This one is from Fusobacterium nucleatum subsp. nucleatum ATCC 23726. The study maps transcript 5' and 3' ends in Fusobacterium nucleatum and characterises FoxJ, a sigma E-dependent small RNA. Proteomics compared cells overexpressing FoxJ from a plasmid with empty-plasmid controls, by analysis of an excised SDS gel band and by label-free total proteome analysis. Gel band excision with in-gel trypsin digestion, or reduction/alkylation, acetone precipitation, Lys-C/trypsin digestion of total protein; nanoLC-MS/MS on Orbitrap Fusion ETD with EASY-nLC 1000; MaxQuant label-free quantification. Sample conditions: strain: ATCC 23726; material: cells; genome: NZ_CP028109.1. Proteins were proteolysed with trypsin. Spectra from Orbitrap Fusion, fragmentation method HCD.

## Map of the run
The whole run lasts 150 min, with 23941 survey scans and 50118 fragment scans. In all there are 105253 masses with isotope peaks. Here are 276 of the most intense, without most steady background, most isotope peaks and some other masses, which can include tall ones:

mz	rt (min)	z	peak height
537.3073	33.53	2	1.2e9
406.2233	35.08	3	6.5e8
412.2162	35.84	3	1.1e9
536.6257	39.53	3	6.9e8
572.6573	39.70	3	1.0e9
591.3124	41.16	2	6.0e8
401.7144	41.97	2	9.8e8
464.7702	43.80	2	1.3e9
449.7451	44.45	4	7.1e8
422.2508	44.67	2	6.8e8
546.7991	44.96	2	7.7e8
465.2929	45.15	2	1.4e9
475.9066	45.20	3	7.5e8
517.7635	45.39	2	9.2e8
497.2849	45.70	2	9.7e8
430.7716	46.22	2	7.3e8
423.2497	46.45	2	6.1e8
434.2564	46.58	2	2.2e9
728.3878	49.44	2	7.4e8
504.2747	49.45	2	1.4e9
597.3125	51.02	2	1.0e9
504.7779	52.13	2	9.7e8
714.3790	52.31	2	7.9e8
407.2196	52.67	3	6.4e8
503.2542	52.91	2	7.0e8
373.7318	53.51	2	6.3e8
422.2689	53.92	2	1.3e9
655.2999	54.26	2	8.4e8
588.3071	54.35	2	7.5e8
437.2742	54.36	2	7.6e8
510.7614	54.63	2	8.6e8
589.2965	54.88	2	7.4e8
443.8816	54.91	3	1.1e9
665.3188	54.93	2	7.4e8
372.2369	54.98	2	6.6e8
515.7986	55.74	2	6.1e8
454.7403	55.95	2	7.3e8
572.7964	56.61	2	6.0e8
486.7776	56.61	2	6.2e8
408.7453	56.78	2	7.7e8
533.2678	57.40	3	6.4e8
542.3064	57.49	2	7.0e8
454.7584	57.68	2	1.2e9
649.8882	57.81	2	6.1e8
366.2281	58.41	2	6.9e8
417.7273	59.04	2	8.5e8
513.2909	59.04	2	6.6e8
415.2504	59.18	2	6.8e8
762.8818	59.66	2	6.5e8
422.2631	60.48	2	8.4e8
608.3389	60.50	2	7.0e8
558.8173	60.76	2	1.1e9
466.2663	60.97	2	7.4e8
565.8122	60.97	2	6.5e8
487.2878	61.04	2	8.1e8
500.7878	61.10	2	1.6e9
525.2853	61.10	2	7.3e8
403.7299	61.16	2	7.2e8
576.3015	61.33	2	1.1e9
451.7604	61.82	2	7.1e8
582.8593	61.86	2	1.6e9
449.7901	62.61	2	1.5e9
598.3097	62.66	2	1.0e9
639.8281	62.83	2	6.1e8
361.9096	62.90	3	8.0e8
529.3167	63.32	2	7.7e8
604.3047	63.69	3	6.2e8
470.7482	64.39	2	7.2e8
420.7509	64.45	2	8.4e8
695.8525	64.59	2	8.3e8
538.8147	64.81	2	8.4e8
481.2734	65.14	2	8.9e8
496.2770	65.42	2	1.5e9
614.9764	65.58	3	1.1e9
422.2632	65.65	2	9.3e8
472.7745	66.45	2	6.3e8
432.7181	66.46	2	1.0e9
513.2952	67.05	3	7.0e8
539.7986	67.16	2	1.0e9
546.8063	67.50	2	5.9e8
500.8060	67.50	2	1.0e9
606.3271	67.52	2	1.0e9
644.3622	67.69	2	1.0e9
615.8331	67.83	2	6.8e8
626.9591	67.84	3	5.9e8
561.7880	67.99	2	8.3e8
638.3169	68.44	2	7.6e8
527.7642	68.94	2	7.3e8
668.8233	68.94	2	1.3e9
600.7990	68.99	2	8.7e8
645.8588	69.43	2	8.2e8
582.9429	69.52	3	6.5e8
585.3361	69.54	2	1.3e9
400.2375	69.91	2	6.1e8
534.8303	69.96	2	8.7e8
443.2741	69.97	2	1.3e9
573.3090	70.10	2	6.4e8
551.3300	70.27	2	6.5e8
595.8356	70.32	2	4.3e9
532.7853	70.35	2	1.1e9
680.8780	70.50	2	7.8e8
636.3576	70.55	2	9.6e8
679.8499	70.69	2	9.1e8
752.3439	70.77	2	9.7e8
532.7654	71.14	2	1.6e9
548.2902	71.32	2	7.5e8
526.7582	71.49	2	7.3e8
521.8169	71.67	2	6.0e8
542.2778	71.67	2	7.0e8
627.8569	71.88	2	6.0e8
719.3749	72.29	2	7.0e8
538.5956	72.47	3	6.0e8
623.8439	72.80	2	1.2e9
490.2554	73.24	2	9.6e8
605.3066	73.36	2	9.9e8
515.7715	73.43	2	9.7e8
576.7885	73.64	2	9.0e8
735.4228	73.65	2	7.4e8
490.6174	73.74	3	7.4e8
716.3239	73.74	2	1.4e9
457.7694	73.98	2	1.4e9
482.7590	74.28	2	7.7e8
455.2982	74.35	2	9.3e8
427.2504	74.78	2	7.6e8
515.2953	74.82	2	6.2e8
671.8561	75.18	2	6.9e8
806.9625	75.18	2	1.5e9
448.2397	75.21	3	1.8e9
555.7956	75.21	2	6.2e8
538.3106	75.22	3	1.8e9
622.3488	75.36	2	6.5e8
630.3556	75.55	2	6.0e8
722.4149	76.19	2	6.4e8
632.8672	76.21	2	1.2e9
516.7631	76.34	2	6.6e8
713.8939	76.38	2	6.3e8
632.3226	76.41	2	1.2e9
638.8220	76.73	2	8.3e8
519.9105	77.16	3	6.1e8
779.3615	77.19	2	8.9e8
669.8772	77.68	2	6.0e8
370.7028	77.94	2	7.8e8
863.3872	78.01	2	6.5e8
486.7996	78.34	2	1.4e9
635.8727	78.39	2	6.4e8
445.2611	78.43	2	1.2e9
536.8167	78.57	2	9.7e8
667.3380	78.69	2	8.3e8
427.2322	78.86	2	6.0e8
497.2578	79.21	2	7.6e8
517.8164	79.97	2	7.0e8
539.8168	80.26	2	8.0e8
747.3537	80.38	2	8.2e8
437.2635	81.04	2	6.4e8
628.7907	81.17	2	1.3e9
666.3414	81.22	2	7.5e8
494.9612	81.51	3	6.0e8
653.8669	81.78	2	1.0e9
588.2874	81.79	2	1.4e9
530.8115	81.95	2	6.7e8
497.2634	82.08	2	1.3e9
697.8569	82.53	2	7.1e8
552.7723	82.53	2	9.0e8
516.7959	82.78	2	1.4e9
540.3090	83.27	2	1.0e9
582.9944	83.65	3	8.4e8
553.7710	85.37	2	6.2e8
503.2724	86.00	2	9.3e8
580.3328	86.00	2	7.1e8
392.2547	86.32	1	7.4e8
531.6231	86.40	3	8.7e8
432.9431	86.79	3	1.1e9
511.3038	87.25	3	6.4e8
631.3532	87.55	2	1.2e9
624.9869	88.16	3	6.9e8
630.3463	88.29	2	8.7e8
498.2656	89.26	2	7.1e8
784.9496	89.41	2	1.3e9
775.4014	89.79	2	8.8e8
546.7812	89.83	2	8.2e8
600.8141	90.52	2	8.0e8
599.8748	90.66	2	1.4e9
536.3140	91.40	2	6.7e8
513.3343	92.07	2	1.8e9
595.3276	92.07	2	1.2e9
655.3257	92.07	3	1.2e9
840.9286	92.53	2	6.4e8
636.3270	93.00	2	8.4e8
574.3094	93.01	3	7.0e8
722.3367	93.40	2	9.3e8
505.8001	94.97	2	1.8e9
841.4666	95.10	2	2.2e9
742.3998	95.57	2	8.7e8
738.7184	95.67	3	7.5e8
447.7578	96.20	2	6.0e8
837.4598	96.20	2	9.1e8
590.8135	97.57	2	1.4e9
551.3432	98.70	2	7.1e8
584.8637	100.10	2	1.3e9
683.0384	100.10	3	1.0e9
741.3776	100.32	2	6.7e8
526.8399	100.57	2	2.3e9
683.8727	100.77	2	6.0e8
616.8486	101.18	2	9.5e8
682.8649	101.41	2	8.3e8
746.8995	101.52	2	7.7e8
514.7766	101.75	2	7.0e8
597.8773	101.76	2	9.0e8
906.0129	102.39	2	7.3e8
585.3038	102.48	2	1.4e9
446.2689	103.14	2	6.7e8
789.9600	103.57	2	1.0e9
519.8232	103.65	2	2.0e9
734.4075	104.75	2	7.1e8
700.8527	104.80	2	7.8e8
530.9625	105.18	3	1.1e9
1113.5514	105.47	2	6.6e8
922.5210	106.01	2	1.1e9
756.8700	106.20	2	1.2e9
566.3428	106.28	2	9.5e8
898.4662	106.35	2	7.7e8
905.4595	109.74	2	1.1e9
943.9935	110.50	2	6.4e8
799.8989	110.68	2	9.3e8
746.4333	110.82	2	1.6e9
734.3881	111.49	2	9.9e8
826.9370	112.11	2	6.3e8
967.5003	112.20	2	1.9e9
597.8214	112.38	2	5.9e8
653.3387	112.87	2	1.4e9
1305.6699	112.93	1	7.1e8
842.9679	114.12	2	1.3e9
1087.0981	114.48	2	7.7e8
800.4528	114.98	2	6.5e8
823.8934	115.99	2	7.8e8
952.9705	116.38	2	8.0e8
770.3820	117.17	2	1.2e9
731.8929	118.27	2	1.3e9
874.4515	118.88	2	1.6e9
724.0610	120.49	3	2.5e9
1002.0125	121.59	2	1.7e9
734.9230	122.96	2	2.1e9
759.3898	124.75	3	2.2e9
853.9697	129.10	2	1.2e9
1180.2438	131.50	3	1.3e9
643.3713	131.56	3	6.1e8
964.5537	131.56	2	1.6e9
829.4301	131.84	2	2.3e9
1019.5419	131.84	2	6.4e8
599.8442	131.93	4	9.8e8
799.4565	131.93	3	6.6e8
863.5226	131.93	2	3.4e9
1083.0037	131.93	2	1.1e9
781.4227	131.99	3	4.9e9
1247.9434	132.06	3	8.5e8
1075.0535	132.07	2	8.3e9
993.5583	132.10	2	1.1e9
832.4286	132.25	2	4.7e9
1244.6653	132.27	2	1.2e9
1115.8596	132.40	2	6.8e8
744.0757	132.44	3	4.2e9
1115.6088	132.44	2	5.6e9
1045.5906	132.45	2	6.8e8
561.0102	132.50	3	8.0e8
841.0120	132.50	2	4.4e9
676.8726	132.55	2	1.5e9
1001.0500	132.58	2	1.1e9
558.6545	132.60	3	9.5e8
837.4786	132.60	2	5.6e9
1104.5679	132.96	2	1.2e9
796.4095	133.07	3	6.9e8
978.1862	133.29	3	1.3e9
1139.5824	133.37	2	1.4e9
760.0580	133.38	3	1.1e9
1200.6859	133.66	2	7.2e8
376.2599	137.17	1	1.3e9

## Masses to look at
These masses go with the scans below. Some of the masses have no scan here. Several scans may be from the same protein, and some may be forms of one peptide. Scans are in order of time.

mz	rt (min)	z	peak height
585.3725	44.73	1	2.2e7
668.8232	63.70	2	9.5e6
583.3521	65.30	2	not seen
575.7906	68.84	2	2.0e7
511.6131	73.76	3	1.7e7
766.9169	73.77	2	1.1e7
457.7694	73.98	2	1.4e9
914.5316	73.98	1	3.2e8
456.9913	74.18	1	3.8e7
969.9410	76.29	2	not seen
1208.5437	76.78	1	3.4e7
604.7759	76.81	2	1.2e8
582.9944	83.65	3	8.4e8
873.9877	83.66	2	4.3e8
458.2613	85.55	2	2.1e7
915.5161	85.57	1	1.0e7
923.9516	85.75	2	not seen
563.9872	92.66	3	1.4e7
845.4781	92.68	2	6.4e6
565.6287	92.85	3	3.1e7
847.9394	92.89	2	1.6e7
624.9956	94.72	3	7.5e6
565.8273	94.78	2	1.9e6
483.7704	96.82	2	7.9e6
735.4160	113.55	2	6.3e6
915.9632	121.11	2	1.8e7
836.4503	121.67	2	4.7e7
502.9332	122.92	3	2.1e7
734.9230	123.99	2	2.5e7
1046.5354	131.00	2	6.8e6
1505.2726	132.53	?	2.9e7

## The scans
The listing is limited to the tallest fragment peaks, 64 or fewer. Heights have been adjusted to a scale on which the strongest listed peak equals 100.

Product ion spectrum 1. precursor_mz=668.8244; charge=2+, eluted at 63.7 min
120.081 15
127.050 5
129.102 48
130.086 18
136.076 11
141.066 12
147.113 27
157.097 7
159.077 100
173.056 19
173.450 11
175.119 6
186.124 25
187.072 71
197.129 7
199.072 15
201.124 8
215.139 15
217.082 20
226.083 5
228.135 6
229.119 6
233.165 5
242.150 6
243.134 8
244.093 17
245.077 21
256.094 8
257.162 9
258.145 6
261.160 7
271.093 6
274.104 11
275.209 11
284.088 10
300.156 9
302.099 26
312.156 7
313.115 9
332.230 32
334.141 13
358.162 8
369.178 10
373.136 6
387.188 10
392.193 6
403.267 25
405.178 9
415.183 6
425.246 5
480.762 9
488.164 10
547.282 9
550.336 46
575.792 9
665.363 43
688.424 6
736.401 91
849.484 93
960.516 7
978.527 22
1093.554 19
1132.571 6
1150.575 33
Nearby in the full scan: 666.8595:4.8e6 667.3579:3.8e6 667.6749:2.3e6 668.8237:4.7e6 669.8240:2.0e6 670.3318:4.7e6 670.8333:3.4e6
Interpreted peaks: y1 147.11; y2 275.21; y3 332.23; y4 403.27; y5 550.34; y6 665.36; y7 736.40; y8 849.48; y8²⁺ 425.25; y9 978.53; y10 1093.55; y10²⁺ 547.28; y11 1150.58; y11²⁺ 575.79; b2 187.07; b3 244.09; b5 488.16; y1-H2O 129.10; y1-NH3 130.09; y9-H2O 960.52; y9-H2O²⁺ 480.76; y11-H2O 1132.57; b3-H2O 226.08; a2 159.08; internal GD 173.06; internal GK 186.12; internal EL-CO 215.14; internal DE-CO 217.08; internal EL 243.13; internal DE 245.08; internal AGK 257.16; internal GDE-H2O 284.09; internal LAD 300.16; internal GDE 302.10; internal ADF 334.14; internal DEL 358.16; internal AGDE 373.14; internal ADFA 405.18; internal GDEL 415.18; imm. F 120.08
ID: DAGDELADFAGKK (prob. 99%)
Protein: Electron transfer flavoprotein FAD-binding domain protein (etfA, D5RDU7)

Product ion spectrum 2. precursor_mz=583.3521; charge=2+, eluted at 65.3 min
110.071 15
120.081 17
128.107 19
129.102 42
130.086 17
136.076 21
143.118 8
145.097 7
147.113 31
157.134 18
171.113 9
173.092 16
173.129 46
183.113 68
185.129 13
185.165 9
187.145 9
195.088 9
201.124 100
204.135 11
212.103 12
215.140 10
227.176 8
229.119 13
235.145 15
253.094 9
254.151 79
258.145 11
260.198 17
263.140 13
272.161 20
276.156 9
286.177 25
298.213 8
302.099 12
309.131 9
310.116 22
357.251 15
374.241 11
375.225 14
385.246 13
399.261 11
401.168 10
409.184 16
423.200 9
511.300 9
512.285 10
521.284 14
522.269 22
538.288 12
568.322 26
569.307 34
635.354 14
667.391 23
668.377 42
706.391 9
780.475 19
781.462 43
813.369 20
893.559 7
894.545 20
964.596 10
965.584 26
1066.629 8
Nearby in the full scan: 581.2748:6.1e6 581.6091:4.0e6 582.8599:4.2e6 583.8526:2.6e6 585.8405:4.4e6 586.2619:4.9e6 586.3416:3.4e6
Interpreted peaks: y1 147.11; y2 260.20; y3 375.23; y4 512.29; y5 569.31; y6 668.38; y7 781.46; y8 894.55; y9 965.58; y10 1066.63; b2 201.12; b3 272.16; b4 385.25; y1-H2O 129.10; y1-NH3 130.09; b2-H2O 183.11; b3-H2O 254.15; a2 173.13; a4 357.25; internal TA-CO 145.10; internal AL-CO 157.13; internal TA 173.09; internal AL 185.13; internal GH 195.09; internal LL 227.18; internal N[+0.9840]I 229.12; internal HN[+0.9840] 253.09; internal TAL 286.18; internal ALL 298.21; internal GHN[+0.9840] 310.12; internal TALL 399.26; internal VGHN[+0.9840] 409.18; internal GHN[+0.9840]I 423.20; imm. H 110.07
ID: VTALLVGHN[+0.9840]IK (prob. 90%)
Protein: Electron transfer flavoprotein FAD-binding domain protein (etfA, D5RDU7)

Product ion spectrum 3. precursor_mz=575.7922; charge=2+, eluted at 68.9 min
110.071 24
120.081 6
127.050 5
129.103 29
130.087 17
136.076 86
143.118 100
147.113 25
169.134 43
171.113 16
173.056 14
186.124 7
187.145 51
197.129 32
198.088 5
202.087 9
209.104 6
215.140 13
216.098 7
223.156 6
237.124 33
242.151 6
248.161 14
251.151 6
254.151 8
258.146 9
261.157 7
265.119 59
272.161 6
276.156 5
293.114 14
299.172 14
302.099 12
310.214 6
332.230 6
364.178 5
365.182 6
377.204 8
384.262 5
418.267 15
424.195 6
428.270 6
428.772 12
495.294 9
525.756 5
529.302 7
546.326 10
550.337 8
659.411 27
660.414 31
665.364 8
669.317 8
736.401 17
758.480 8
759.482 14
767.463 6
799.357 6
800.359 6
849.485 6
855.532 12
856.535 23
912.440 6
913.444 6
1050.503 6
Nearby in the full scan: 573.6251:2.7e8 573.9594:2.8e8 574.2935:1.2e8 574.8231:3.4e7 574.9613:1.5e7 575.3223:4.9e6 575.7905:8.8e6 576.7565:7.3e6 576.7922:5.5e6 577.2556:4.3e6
Relative to scan 1, the neutral mass is about 186.06 Da lighter. Recurring here: scan 1's y1, y3, y5, y6, y7 and y8. Shifted by that mass: scan 1's b5 to 302.10 (b3 here).
Interpreted peaks: y1 147.11; y3 332.23; y5 550.34; y6 665.36; y7 736.40; y8 849.49; b2 173.06; b3 302.10; y1-H2O 129.10; y1-NH3 130.09; imm. F 120.08
ID: GDELADFAGKK (prob. 90%)
Protein: Electron transfer flavoprotein FAD-binding domain protein (etfA, D5RDU7)

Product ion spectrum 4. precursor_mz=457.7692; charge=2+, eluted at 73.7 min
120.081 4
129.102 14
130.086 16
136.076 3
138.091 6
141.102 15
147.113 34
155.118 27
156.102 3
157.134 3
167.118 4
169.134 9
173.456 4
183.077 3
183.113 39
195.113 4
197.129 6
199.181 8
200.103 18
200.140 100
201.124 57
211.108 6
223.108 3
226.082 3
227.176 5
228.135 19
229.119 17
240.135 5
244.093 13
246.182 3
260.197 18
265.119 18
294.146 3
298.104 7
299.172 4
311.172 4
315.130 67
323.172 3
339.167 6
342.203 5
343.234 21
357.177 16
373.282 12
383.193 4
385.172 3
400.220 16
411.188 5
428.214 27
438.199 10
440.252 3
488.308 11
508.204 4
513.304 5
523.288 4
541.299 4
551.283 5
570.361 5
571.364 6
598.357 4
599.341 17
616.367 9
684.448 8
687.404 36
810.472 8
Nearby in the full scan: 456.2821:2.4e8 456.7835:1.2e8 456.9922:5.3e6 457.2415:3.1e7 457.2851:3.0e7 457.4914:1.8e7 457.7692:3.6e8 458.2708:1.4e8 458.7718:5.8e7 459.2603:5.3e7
Interpreted peaks: y1 147.11; y2 260.20; y3 373.28; y4 488.31; y5 616.37; y6 687.40; b2 228.14; b3 299.17; y1-H2O 129.10; y1-NH3 130.09; y5-H2O 598.36; y5-NH3 599.34; b2-NH3 211.11; a2 200.14; internal AQD 315.13; internal DLI 342.20; internal QDL 357.18; internal LAQD 428.21
ID: NLAQDLIK (prob. 99%)
Protein: Electron transfer flavoprotein FAD-binding domain protein (etfA, D5RDU7)

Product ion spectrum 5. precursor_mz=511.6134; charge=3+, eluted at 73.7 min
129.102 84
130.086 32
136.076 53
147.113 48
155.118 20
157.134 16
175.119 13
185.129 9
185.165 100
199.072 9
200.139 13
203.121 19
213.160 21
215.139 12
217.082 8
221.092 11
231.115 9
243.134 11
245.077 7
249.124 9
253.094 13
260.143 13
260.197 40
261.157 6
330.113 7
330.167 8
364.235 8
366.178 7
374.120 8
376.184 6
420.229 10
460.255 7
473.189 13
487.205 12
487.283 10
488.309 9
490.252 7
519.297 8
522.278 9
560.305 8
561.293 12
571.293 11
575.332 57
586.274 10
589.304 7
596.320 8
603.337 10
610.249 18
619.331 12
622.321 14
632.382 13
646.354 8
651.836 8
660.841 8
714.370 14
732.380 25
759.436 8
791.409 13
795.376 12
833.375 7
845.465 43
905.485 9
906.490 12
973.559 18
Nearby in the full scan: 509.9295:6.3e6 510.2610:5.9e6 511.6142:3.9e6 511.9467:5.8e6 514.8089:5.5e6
Interpreted peaks: y1 147.11; y2 260.20; y4 488.31; y5 603.34; y6 732.38; y7 845.47; y8 973.56; y8²⁺ 487.28; y10²⁺ 596.32; y11²⁺ 660.84; b2 213.16; y1-H2O 129.10; y1-NH3 130.09; y6-H2O 714.37; y11-H2O²⁺ 651.84; a2 185.17; internal IES 330.17; internal EDE 374.12; internal EDEV 473.19; internal IEDE 487.21
ID: VIESMKIEDEVIK (prob. 99%)
Protein: TIGR03545 family protein (HMPREF0397_0789, D5RC54)

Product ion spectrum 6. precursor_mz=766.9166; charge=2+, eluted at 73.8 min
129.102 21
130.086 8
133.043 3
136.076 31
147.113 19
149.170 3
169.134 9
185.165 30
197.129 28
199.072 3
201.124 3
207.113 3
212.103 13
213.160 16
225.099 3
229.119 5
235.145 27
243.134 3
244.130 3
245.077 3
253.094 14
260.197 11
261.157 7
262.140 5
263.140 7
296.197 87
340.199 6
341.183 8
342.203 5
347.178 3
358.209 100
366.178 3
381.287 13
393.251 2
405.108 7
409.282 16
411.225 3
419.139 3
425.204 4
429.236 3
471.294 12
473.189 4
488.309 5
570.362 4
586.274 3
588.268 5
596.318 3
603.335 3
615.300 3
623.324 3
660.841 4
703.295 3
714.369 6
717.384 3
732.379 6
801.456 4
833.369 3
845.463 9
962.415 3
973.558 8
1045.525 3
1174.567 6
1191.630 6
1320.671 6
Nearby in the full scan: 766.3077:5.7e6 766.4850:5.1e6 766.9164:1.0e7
Same neutral mass as scan 5, at another charge and at about the same time. Recurring here: scan 5's y2, y4, y5, y6, y7, y8, y10²⁺ and y11²⁺.
Interpreted peaks: y1 147.11; y2 260.20; y4 488.31; y5 603.34; y6 732.38; y7 845.46; y8 973.56; y10 1191.63; y10²⁺ 596.32; y11 1320.67; y11²⁺ 660.84; y12²⁺ 717.38; b2 213.16; b3 342.20; b4 429.24; b7 801.46; b9 1045.53; b10 1174.57; y1-H2O 129.10; y1-NH3 130.09; y6-H2O 714.37; b4-H2O 411.23; a2 185.17; internal SMK 347.18; internal EDEV 473.19
ID: VIESMKIEDEVIK (prob. 99%)
Protein: TIGR03545 family protein (HMPREF0397_0789, D5RC54)

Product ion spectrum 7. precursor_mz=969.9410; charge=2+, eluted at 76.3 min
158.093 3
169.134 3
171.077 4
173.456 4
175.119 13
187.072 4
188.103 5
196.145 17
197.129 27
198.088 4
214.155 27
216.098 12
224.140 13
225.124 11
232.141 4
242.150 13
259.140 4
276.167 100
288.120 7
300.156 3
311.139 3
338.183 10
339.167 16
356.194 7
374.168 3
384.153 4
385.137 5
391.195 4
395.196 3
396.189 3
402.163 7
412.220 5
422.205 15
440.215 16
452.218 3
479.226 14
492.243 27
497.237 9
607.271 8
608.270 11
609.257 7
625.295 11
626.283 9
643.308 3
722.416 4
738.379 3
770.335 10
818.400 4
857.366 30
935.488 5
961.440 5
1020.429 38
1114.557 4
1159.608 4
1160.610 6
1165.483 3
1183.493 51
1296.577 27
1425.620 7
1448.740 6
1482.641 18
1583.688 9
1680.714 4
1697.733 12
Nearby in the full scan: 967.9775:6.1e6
Interpreted peaks: y1 175.12; y2 276.17; y3 391.20; y4 492.24; y5 607.27; y6 770.34; y7 857.37; y8 1020.43; y9 1183.49; y10 1296.58; y11 1425.62; y12 1482.64; y13 1583.69; y14 1697.73; b2 242.15; b3 356.19; b6 643.31; y1-NH3 158.09; y2-NH3 259.14; y3-NH3 374.17; y9-H2O 1165.48; y14-NH3 1680.71; b2-H2O 224.14; b2-NH3 225.12; b3-H2O 338.18; b3-NH3 339.17; b4-NH3 440.22; b5-NH3 497.24; b6-H2O 625.30; b6-NH3 626.28; b7-H2O 738.38; a2 214.16; internal GE 187.07; internal NT-CO 188.10; internal NT-H2O 198.09; internal NT 216.10; internal TGE 288.12; internal GEI 300.16; internal NTGE 402.16
ID: QLNTGEIYYSYDTDTR (prob. 99%)
Protein: TIGR03545 family protein (HMPREF0397_0789, D5RC54)

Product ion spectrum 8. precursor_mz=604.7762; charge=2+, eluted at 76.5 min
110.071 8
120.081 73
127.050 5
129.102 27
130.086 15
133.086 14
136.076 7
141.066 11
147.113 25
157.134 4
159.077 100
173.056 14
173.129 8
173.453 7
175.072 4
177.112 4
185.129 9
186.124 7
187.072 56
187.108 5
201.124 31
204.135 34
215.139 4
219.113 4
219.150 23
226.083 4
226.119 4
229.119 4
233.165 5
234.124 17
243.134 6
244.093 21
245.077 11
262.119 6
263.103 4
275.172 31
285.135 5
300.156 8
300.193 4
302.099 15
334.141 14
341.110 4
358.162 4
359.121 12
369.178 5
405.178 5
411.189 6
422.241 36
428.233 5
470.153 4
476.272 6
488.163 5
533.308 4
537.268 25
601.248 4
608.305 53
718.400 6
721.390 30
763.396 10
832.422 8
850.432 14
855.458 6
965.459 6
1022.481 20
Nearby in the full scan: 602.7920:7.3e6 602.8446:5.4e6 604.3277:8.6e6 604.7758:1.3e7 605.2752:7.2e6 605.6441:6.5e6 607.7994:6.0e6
Against scan 1, this peptide measures about 128.10 Da lighter. The peaks in common include that scan's b2, b3, b5 and y1. Shifted by that mass: that scan's y3 to 204.14 (y2 here), y4 to 275.17 (y3 here), y5 to 422.24 (y4 here), y6 to 537.27 (y5 here), y7 to 608.31 (y6 here).
Interpreted peaks: y1 147.11; y2 204.14; y3 275.17; y4 422.24; y5 537.27; y6 608.31; y7 721.39; y8 850.43; y9 965.46; y10 1022.48; b2 187.07; b3 244.09; b4 359.12; b5 488.16; b6 601.25; y1-H2O 129.10; y1-NH3 130.09; y2-H2O 186.12; y2-NH3 187.11; y8-H2O 832.42; b3-H2O 226.08; b4-H2O 341.11; b5-H2O 470.15; a2 159.08; internal LA-CO 157.13; internal GD 173.06; internal LA 185.13; internal EL-CO 215.14; internal FA 219.11; internal EL 243.13; internal DE 245.08; internal DF 263.10; internal LAD 300.16; internal GDE 302.10; internal ADF 334.14; internal DEL 358.16; internal ADFA 405.18; imm. F 120.08
ID: DAGDELADFAGK (prob. 99%)
Protein: Electron transfer flavoprotein FAD-binding domain protein (etfA, D5RDU7)

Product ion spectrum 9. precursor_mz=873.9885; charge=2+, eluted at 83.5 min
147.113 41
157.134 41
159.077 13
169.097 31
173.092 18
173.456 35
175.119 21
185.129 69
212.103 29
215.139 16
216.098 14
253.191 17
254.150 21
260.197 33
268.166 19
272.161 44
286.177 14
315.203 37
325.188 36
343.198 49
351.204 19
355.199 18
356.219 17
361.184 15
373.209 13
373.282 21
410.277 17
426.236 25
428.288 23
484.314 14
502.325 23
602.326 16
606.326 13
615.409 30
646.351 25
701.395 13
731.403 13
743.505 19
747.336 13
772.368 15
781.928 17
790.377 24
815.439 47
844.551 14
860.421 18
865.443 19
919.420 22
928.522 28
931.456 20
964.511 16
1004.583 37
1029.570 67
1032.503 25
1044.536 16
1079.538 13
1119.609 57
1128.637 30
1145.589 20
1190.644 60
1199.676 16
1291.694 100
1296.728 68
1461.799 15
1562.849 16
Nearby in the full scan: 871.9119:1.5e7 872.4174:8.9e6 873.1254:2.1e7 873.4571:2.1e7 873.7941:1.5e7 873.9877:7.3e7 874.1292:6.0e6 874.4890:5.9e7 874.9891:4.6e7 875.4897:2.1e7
Interpreted peaks: y1 147.11; y2 260.20; y3 373.28; y4 502.33; y5 615.41; y6 743.51; y7 844.55; y8 1004.58; y9 1119.61; y10 1190.64; y11 1291.69; y11²⁺ 646.35; y13 1461.80; y13²⁺ 731.40; y14 1562.85; y14²⁺ 781.93; b2 185.13; b3 286.18; b4 343.20; y4-H2O 484.31; b3-H2O 268.17; b4-H2O 325.19; a2 157.13; a4 315.20; internal TG 159.08; internal AT 173.09; internal LT 215.14; internal TGL-H2O 254.15; internal TGL 272.16; internal LEL 356.22; internal TGLT 373.21
ID: IATGLTADC[+57.0215]TKLELLK (prob. 99%)
Protein: Electron transfer flavoprotein FAD-binding domain protein (etfA, D5RDU7)
Further peaks fit a co-eluting peptide: KSQVYSTAVDNQPAVTINVLQGER (3+), giving y1 175.12; y3 361.18; y5 602.33; b5 606.33; y6 701.40; y7 815.44; b8 865.44; y8 928.52; b9 964.51; y9 1029.57; b10 1079.54; y10 1128.64; y11 1199.68; y12 1296.73

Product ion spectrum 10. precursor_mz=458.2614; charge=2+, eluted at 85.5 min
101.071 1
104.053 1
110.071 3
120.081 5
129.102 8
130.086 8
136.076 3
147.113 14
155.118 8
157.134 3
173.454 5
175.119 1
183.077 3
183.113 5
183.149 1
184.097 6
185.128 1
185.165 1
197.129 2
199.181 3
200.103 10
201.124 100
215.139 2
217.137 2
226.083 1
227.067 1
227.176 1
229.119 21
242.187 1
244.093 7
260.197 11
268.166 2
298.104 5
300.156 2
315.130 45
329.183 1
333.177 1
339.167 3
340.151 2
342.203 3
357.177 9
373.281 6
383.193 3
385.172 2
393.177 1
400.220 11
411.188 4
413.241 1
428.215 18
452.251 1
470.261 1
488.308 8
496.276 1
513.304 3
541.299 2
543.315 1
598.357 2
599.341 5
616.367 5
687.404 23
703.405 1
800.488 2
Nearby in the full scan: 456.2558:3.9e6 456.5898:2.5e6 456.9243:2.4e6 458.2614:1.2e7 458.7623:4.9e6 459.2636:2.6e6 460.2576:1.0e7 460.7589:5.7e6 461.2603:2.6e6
Compared with scan 4, the neutral mass is about 0.98 Da heavier. Shared peaks include scan 4's y1, y2, y3, y4, y5 and y6. Shifted by that mass: scan 4's b2 to 229.12, b3 to 300.16.
Interpreted peaks: y1 147.11; y2 260.20; y3 373.28; y4 488.31; y5 616.37; y6 687.40; y7 800.49; b2 229.12; b3 300.16; b4 428.22; y1-H2O 129.10; y1-NH3 130.09; y2-H2O 242.19; y5-H2O 598.36; y5-NH3 599.34; b4-NH3 411.19; a2 201.12; a4 400.22; internal LA-CO 157.13; internal LA 185.13; internal LI-CO 199.18; internal AQ 200.10; internal LI 227.18; internal QD 244.09; internal AQD 315.13; internal DLI 342.20; internal QDL 357.18; internal QDLI 470.26; imm. Q 101.07
ID: N[+0.9840]LAQDLIK (prob. 99%)
Protein: Electron transfer flavoprotein FAD-binding domain protein (etfA, D5RDU7)

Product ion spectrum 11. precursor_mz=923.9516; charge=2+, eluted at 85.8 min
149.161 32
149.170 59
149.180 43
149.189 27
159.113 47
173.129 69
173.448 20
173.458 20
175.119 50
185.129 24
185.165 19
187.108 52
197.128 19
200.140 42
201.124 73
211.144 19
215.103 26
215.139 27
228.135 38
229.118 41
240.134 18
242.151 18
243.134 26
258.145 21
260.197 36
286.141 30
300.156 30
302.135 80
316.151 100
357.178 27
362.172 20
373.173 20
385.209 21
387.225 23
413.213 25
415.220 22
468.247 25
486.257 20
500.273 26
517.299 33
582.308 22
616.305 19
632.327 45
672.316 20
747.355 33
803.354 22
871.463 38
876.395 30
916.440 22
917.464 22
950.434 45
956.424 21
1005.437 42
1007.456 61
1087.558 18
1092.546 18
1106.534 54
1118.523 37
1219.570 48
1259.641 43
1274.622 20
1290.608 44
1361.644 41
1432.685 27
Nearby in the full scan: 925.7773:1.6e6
Interpreted peaks: y2 260.20; y4 517.30; y5 632.33; y6 747.36; y7 876.40; y8 1005.44; y9 1118.52; y10 1219.57; y11 1290.61; y12 1361.64; y13 1432.69; b2 187.11; b3 302.14; b4 415.22; b5 486.26; y4-NH3 500.27; y12-H2O²⁺ 672.32; b5-H2O 468.25; a2 159.11; a4 387.23; internal DIA 300.16
ID: SVDIAAATLEEDDQELK (prob. 99%)
Protein: a variant or close relative of Electron transfer flavoprotein FAD-binding domain protein (etfA, D5RDU7)

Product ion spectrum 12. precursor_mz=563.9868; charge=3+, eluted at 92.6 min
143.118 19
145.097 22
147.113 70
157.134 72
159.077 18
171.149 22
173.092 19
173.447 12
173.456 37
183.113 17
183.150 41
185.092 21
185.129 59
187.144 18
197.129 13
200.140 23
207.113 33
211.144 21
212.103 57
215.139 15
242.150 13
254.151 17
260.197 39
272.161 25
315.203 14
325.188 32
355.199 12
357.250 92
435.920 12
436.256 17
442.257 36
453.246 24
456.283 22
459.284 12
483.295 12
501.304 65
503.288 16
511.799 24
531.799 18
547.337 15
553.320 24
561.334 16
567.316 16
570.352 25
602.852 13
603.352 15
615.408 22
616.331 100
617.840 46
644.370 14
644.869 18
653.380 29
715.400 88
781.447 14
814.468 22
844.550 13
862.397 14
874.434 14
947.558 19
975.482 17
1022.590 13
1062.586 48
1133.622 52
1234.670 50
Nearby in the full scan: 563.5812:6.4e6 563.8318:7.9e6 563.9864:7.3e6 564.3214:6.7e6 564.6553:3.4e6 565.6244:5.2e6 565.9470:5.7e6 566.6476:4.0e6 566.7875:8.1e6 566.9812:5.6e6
Compared with scan 9, this peptide measures about 57.02 Da lighter. The peaks in common include that scan's b2, y1, y2, y5 and y7. Moved by the same mass, divided by the ion's charge: scan 9's y8 to 947.56, y9 to 1062.59, y10 to 1133.62, y11 to 1234.67, y11²⁺ to 617.84.
Interpreted peaks: y1 147.11; y2 260.20; y3²⁺ 187.14; y5 615.41; y7 844.55; y8 947.56; y9 1062.59; y9²⁺ 531.80; y10 1133.62; y10²⁺ 567.32; y11 1234.67; y11²⁺ 617.84; b2 185.13; b5 456.28; b4-H2O 325.19; a2 157.13; internal TGL-H2O 254.15; internal TGL 272.16
ID: IATGLTADCTKLELLK (prob. 99%)
Protein: Electron transfer flavoprotein FAD-binding domain protein (etfA, D5RDU7)

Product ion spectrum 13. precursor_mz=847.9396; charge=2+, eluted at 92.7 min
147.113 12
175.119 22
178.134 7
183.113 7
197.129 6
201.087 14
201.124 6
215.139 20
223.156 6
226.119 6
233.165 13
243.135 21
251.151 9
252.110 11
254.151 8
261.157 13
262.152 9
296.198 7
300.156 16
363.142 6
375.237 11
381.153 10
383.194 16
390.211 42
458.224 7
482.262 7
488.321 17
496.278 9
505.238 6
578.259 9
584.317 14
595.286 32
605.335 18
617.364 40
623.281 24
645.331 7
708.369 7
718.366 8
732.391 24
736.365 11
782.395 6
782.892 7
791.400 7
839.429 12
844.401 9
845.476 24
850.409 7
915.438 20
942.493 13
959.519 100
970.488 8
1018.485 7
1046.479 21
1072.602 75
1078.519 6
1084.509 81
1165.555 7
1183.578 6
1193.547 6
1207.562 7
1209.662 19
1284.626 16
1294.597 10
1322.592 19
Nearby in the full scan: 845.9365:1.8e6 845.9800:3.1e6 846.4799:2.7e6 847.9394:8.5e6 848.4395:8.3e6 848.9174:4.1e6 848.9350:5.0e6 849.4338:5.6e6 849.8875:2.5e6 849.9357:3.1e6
Interpreted peaks: y1 175.12; y2 262.15; y3 375.24; y4 488.32; y5 617.36; y6 732.39; y7 845.48; y8 959.52; y9 1072.60; y10 1209.66; y10²⁺ 605.34; y13²⁺ 791.40; b2 243.14; b5 623.28; b6 736.37; b7 850.41; b9 1078.52; b10 1207.56; y8-NH3 942.49; y12-NH3²⁺ 718.37; y13-H2O²⁺ 782.40; y13-NH3²⁺ 782.89; b10-H2O²⁺ 595.29; b12-H2O²⁺ 708.37; a2 215.14; p-NH3²⁺ 839.43; internal LS-H2O 183.11; internal LS 201.12; internal HL-CO 223.16; internal HL 251.15; internal NH 252.11; internal ENH-H2O 363.14; internal ENH 381.15
ID: IEENHLNLDEILSR (prob. 99%)
Protein: TIGR03545 family protein (HMPREF0397_0789, D5RC54)
Further peaks fit a co-eluting peptide: EAVITVPAYFTDSQR (2+), giving b2 201.09; b3 300.16; y3 390.21; y4 505.24; y9 1084.51; y10 1183.58; y11 1284.63

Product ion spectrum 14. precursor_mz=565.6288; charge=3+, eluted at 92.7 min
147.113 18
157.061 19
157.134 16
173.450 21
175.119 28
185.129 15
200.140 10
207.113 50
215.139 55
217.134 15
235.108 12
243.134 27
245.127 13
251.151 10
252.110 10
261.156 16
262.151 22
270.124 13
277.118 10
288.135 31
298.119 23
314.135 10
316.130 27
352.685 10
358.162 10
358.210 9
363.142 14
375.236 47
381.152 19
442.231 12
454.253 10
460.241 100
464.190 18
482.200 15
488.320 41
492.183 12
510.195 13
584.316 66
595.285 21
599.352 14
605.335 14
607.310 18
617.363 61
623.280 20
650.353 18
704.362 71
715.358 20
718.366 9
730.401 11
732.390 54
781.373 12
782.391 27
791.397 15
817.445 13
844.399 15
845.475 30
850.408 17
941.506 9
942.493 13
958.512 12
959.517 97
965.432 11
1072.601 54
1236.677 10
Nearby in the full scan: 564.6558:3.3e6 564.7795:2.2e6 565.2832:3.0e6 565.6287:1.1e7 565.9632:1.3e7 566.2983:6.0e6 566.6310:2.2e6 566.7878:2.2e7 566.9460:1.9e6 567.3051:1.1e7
Same neutral mass as scan 13, at another charge and at about the same time. The peaks in common include scan 13's y4, y5, y6, y7, y8, y9, y10²⁺ and y13²⁺.
Interpreted peaks: y1 175.12; y2 262.15; y3 375.24; y4 488.32; y5 617.36; y6 732.39; y7 845.48; y8 959.52; y9 1072.60; y10²⁺ 605.34; y13²⁺ 791.40; b2 243.13; b5 623.28; b7 850.41; y2-NH3 245.13; y3-NH3 358.21; y5-H2O 599.35; y6-NH3 715.36; y8-H2O 941.51; y8-NH3 942.49; y13-H2O²⁺ 782.39; b10-H2O²⁺ 595.29; a2 215.14; internal HL 251.15; internal NH 252.11; internal LDE 358.16; internal ENH-H2O 363.14; internal ENH 381.15; internal EENH 510.20
ID: IEENHLNLDEILSR (prob. 99%)
Protein: TIGR03545 family protein (HMPREF0397_0789, D5RC54)

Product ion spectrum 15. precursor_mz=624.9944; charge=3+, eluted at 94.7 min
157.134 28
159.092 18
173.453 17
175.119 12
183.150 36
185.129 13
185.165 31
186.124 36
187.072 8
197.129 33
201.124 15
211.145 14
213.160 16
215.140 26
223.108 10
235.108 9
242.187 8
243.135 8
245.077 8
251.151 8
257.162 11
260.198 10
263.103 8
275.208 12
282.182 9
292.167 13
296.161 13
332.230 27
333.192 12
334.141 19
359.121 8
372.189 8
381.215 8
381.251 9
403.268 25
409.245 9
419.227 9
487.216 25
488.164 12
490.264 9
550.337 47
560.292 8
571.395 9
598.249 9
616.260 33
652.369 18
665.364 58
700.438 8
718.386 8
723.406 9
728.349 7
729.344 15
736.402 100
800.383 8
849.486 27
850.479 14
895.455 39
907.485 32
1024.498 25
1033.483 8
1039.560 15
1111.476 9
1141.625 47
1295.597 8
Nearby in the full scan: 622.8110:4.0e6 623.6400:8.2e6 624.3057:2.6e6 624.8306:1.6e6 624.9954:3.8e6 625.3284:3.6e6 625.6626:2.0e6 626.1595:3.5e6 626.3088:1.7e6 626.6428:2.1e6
Relative to scan 1, this peptide measures about 536.33 Da heavier. The peaks in common include that scan's y2, y3, y4, y5, y6, y7 and y8. Moved by the same mass: scan 1's b2 to 723.41 (b7 here), b5 to 1024.50 (b10 here).
Interpreted peaks: y2 275.21; y3 332.23; y4 403.27; y5 550.34; y6 665.36; y7 736.40; y8 849.49; b3 296.16; b4 409.25; b6 652.37; b7 723.41; b9 895.46; b10 1024.50; y7-H2O 718.39; b11-H2O²⁺ 560.29; a2 197.13; a4 381.25; internal AGK 257.16; internal ADF 334.14; internal DAGD 359.12; internal KDAG 372.19
ID: [-17.0265]-QIALKDAGDELADFAGKK (prob. 99%)
Protein: Electron transfer flavoprotein FAD-binding domain protein (etfA, D5RDU7)

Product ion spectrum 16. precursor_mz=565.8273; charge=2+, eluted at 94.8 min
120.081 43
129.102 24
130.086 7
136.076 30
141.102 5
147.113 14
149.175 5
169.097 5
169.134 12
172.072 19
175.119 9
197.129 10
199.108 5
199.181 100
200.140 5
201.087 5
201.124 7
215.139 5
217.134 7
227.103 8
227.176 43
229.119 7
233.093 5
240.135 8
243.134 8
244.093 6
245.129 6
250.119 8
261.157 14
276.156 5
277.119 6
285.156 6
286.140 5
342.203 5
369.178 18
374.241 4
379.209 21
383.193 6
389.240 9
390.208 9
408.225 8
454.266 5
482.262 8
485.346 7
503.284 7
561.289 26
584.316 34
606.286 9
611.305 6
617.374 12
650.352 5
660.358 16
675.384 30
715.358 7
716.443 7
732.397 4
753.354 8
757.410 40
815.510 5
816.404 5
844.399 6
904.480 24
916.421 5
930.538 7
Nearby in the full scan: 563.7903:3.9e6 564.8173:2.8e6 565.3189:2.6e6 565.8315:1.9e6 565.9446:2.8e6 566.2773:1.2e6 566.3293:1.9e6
Interpreted peaks: y1 147.11; y2 276.16; y3 389.24; y5 561.29; y6 660.36; y7 757.41; y7²⁺ 379.21; y8 904.48; b2 227.18; b3 374.24; y1-H2O 129.10; y1-NH3 130.09; a2 199.18; internal PV-CO 169.13; internal PV 197.13; internal DL-CO 201.12; internal LE-CO 215.14; internal FP-CO 217.13; internal DL 229.12; internal LE 243.13; internal FP 245.13; internal GDL 286.14; internal PVGD 369.18; internal PVGDL 482.26; internal PVGDLE 611.31; imm. F 120.08
ID: IIFPVGDLEK (prob. 99%)
Protein: tRNA-specific 2-thiouridylase MnmA 1 (mnmA1, Q8R5X3)

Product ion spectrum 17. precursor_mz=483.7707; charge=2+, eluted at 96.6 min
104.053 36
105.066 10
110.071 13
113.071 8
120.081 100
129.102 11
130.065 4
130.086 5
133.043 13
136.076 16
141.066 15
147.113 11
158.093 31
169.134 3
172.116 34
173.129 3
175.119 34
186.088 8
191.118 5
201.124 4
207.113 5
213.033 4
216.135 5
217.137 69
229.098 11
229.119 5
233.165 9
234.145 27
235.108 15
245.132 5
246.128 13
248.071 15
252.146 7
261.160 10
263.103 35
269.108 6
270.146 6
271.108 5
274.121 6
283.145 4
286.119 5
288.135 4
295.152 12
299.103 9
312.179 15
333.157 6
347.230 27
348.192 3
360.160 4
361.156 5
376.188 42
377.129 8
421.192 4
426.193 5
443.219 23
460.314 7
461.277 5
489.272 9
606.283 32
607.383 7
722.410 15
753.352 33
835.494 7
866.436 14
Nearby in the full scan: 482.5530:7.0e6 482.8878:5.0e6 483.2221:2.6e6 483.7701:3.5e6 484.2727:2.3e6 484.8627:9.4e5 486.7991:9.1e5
Interpreted peaks: y1 147.11; y2 234.15; y3 347.23; y4 460.31; y5 607.38; y6 722.41; y7 835.49; b2 245.13; b3 360.16; y1-H2O 129.10; y1-NH3 130.09; y2-H2O 216.14; a2 217.14; internal LDF 376.19; internal FILS 461.28; internal LDFI 489.27; imm. M 104.05; imm. F 120.08
ID: MLDFILSK (prob. 99%)
Protein: tRNA-specific 2-thiouridylase MnmA 1 (mnmA1, Q8R5X3)
Further peaks fit a co-eluting peptide: NAFSC[+57.0215]LFYMHR (3+), giving y1 175.12; b2 186.09; y2 312.18; b3 333.16; y3 443.22; y4 606.28; y5 753.35; y6 866.44

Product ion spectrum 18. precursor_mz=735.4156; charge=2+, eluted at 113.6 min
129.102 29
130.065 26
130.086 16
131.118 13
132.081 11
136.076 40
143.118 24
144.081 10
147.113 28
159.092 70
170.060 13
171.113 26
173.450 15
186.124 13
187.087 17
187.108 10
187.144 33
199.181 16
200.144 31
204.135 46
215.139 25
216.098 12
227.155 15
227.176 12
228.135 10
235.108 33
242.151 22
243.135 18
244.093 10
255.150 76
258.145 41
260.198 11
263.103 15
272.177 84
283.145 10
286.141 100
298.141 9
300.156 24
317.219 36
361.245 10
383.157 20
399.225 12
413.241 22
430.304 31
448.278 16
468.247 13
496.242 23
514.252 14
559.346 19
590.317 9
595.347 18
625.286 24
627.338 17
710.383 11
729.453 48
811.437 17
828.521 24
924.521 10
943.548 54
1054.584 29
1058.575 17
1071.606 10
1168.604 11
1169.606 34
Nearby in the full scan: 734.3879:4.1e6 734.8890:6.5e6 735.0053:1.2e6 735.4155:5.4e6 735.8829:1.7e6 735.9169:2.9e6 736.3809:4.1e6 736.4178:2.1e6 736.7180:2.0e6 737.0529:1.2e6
Interpreted peaks: y1 147.11; y2 204.14; y3 317.22; y4 430.30; y5 559.35; y7 729.45; y8 828.52; y9 943.55; y10 1071.61; b3 286.14; b4 399.23; y1-H2O 129.10; y1-NH3 130.09; y2-H2O 186.12; y2-NH3 187.11; y10-NH3 1054.58; b6-NH3 625.29; a3 258.15; internal GLE 300.16; internal GLEL 413.24
ID: DGILQN[+0.9840]VGLELLGK (prob. 99%)
Protein: Electron transfer flavoprotein FAD-binding domain protein (etfA, D5RDU7)

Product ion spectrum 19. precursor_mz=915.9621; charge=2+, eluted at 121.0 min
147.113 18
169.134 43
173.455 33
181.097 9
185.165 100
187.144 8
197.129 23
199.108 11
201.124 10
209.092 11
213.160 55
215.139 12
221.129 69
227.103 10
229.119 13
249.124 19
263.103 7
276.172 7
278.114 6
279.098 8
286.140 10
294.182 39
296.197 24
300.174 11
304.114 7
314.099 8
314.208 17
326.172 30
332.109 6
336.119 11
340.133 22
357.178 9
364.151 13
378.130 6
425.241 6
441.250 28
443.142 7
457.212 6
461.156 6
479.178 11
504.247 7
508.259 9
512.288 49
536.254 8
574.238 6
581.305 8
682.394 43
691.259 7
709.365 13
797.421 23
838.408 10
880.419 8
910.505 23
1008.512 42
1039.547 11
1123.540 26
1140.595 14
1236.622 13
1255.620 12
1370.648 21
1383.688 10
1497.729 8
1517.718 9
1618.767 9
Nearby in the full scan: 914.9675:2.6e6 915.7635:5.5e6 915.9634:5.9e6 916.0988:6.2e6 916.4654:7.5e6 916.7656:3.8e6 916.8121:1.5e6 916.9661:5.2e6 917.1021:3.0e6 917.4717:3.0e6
Interpreted peaks: y1 147.11; y2 294.18; y3 441.25; y4 512.29; y6 682.39; y7 797.42; y8 910.51; y9 1039.55; y10 1140.60; y11 1255.62; y12 1370.65; y13 1517.72; y14 1618.77; b2 213.16; b3 314.21; y2-H2O 276.17; b3-H2O 296.20; a2 185.17; internal IT-CO 187.14; internal IT-H2O 197.13; internal ID-CO 201.12; internal IT 215.14; internal TF-CO 221.13; internal ID 229.12; internal TF 249.12; internal FD 263.10; internal IDG 286.14; internal DDT-H2O 314.10; internal DDT 332.11; internal DGIA 357.18; internal TFD 364.15; internal FDD 378.13; internal TFDD 479.18
ID: VITFDDTEIDGIAFFK (prob. 99%)
Protein: TIGR03545 family protein (HMPREF0397_0789, D5RC54)

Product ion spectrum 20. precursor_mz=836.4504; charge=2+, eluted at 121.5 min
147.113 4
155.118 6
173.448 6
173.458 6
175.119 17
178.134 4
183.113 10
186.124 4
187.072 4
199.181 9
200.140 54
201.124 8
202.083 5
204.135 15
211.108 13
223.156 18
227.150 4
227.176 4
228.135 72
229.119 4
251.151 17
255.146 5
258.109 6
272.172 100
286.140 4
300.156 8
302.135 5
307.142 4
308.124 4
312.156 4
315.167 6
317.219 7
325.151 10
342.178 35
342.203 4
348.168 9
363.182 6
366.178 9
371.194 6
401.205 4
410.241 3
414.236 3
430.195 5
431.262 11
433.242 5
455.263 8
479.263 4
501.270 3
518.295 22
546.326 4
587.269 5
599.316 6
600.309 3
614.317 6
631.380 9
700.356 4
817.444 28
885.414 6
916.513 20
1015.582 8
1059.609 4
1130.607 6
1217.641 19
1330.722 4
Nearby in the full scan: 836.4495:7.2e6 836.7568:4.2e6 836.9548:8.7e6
Interpreted peaks: y1 147.11; y2 204.14; y3 317.22; y4 431.26; y5 518.30; y6 631.38; y8 817.44; y9 916.51; y10 1015.58; y11 1130.61; y12 1217.64; y13 1330.72; b2 228.14; b3 342.18; b4 455.26; y2-H2O 186.12; y4-NH3 414.24; y5-NH3 501.27; b2-NH3 211.11; b3-NH3 325.15; a2 200.14; internal IS-H2O 183.11; internal GE 187.07; internal IS 201.12; internal SN 202.08; internal VGE 286.14; internal GEI 300.16; internal SDV 302.14; internal NIS 315.17; internal DVVG 371.19; internal SDVV 401.21; internal NISD 430.20
ID: NLNISDVVGEISNIGK (prob. 99%)
Protein: TIGR03545 family protein (HMPREF0397_0789, D5RC54)

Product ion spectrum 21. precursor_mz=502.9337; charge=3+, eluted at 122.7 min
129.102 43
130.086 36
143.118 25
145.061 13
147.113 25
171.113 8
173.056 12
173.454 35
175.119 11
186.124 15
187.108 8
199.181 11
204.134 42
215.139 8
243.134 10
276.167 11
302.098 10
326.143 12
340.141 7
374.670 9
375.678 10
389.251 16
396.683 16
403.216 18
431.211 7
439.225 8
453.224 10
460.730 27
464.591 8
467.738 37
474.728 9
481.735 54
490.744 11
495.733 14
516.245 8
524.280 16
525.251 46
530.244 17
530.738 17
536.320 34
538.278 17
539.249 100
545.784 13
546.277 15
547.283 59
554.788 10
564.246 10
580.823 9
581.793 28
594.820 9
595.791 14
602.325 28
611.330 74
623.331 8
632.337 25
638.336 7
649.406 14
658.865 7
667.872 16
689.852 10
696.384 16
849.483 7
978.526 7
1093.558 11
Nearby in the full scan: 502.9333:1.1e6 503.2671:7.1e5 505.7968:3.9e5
Interpreted peaks: y1 175.12; y2 276.17; y3 389.25; y4 536.32; y5 649.41; y7 849.48; y8 978.53; b2 173.06; b3 302.10; y3-H2O²⁺ 186.12; y11-NH3²⁺ 658.87; a2 145.06
ID: GDEIIEEALFLTR with an M+1 precursor (prob. 90%)
Protein: Pyridine nucleotide-disulfide oxidoreductase (trxB2, D5RD10)

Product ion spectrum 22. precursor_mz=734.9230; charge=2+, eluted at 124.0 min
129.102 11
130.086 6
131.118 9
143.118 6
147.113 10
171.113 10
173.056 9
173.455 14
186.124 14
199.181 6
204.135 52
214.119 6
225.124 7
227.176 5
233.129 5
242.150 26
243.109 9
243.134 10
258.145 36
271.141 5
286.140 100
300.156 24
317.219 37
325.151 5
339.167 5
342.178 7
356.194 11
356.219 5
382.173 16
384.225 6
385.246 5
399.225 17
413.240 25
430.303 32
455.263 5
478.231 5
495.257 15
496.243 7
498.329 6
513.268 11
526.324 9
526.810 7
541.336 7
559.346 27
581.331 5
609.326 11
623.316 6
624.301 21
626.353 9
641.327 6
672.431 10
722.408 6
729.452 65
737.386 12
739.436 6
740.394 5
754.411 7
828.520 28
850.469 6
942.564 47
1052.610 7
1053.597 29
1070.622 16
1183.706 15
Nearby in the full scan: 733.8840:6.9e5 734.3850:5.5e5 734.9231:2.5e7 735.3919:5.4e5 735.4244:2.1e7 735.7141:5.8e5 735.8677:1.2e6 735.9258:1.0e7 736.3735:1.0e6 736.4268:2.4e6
Against scan 18, the neutral mass is about 0.99 Da lighter. Recurring here: that scan's b4, y1, y2, y3, y4, y5, y7 and y8. Shifted by that mass: scan 18's y9 to 942.56, y10 to 1070.62.
Interpreted peaks: y1 147.11; y2 204.14; y3 317.22; y4 430.30; y5 559.35; y6 672.43; y7 729.45; y8 828.52; y9 942.56; y10 1070.62; y11 1183.71; b2 173.06; b3 286.14; b4 399.23; b6 641.33; b7 740.39; y1-H2O 129.10; y1-NH3 130.09; y2-H2O 186.12; y5-H2O 541.34; y10-H2O 1052.61; y10-NH3 1053.60; y10-H2O²⁺ 526.81; b6-H2O 623.32; b6-NH3 624.30; a3 258.15; internal GI-CO 143.12; internal GI 171.11; internal IL-CO 199.18; internal NV 214.12; internal LE-H2O 225.12; internal IL 227.18; internal LQ 242.15; internal QN 243.11; internal LE 243.13; internal NVG 271.14; internal GLE 300.16; internal QNV 342.18; internal LQN 356.19; internal LEL 356.22; internal NVGL 384.23; internal GLEL 413.24; internal LQNV 455.26
ID: DGILQNVGLELLGK (prob. 99%)
Protein: Electron transfer flavoprotein FAD-binding domain protein (etfA, D5RDU7)

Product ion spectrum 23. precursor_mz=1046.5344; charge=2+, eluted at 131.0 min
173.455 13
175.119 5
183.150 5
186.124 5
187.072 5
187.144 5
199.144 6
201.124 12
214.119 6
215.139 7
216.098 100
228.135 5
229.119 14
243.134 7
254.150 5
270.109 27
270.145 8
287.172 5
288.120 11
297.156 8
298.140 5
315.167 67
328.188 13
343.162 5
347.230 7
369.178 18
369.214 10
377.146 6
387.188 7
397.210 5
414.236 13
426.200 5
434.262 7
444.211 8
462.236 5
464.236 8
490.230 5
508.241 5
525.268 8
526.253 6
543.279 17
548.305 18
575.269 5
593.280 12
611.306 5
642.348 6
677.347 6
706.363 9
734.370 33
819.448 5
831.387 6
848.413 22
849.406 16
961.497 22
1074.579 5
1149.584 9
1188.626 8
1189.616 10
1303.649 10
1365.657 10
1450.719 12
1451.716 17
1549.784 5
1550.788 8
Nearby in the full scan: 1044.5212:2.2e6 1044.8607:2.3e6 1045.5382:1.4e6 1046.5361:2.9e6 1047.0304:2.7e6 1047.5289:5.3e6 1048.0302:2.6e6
Interpreted peaks: y3 347.23; y4 434.26; y5 548.31; y6 677.35; y7 734.37; y8 848.41; y9 961.50; y10 1074.58; y11 1188.63; y12 1303.65; y13 1450.72; y14 1549.78; b2 216.10; b3 315.17; b4 414.24; b5 543.28; b6 642.35; y8-NH3 831.39; b3-H2O 297.16; b3-NH3 298.14; b4-NH3 397.21; b5-H2O 525.27; b5-NH3 526.25; a3 287.17; internal NV-CO 186.12; internal VV 199.14; internal SL 201.12; internal NV 214.12; internal NI 228.14; internal VE 229.12; internal VVE 328.19; internal DNI 343.16; internal FDN 377.15; internal FDNI 490.23; y13 M+1 1451.72; y14 M+1 1550.79
ID: TNVVEVFDNILNGENSSLK (prob. 99%)
Protein: TIGR03545 family protein (HMPREF0397_0789, D5RC54)
Further peaks fit a co-eluting peptide: DATVLEVTDGC[+57.0215]LLIETSEK (2+), giving b2 187.07; b3 288.12; b4 387.19; y4 464.24; y5 593.28; y6 706.36; y7 819.45; y10 1149.58; y12 1365.66

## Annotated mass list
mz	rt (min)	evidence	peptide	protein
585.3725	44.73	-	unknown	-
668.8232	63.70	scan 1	DAGDELADFAGKK	etfA
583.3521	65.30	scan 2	VTALLVGHN[+0.9840]IK	etfA
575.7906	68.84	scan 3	GDELADFAGKK	etfA
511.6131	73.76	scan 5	VIESMKIEDEVIK	TIGR03545 family protein (D5RC54)
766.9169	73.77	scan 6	VIESMKIEDEVIK	TIGR03545 family protein (D5RC54)
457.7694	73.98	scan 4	NLAQDLIK	etfA
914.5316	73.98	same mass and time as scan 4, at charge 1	NLAQDLIK	etfA
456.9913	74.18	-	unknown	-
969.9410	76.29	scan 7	QLNTGEIYYSYDTDTR	TIGR03545 family protein (D5RC54)
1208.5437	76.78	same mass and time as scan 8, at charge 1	DAGDELADFAGK	etfA
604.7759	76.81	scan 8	DAGDELADFAGK	etfA
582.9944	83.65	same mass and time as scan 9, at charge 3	IATGLTADC[+57.0215]TKLELLK	etfA
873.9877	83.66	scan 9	IATGLTADC[+57.0215]TKLELLK	etfA
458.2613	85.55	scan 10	N[+0.9840]LAQDLIK	etfA
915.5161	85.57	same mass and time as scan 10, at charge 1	N[+0.9840]LAQDLIK	etfA
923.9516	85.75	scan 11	SVDIAAATLEEDDQELK	a variant or close relative of etfA
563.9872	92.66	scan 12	IATGLTADCTKLELLK	etfA
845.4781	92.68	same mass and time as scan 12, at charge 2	IATGLTADCTKLELLK	etfA
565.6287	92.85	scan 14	IEENHLNLDEILSR	TIGR03545 family protein (D5RC54)
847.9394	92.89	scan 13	IEENHLNLDEILSR	TIGR03545 family protein (D5RC54)
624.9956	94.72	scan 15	[-17.0265]-QIALKDAGDELADFAGKK	etfA
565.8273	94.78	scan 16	IIFPVGDLEK	mnmA1
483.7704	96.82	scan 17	MLDFILSK	mnmA1
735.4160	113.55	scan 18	DGILQN[+0.9840]VGLELLGK	etfA
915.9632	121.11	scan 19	VITFDDTEIDGIAFFK	TIGR03545 family protein (D5RC54)
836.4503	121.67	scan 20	NLNISDVVGEISNIGK	TIGR03545 family protein (D5RC54)
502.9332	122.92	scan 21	GDEIIEEALFLTR with an M+1 precursor	trxB2
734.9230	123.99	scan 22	DGILQNVGLELLGK	etfA
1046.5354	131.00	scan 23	TNVVEVFDNILNGENSSLK	TIGR03545 family protein (D5RC54)
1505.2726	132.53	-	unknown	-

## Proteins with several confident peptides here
- Scans 1, 2, 3, 4, 8, 9, 10, 11, 12, 15, 18 and 22: 9 peptides of Electron transfer flavoprotein FAD-binding domain protein (etfA, D5RDU7) or of its close relatives.
- Scans 5, 6, 7, 13, 14, 19, 20 and 23: 6 peptides of TIGR03545 family protein (HMPREF0397_0789, D5RC54). These scans cover residues 92-107, 150-163, 191-206, 418-430, 439-454 and 460-478 of its 495 residues.
- Scans 16 and 17: 2 peptides of tRNA-specific 2-thiouridylase MnmA 1 (mnmA1, Q8R5X3). These scans cover residues 118-125 and 168-177 of its 362 residues.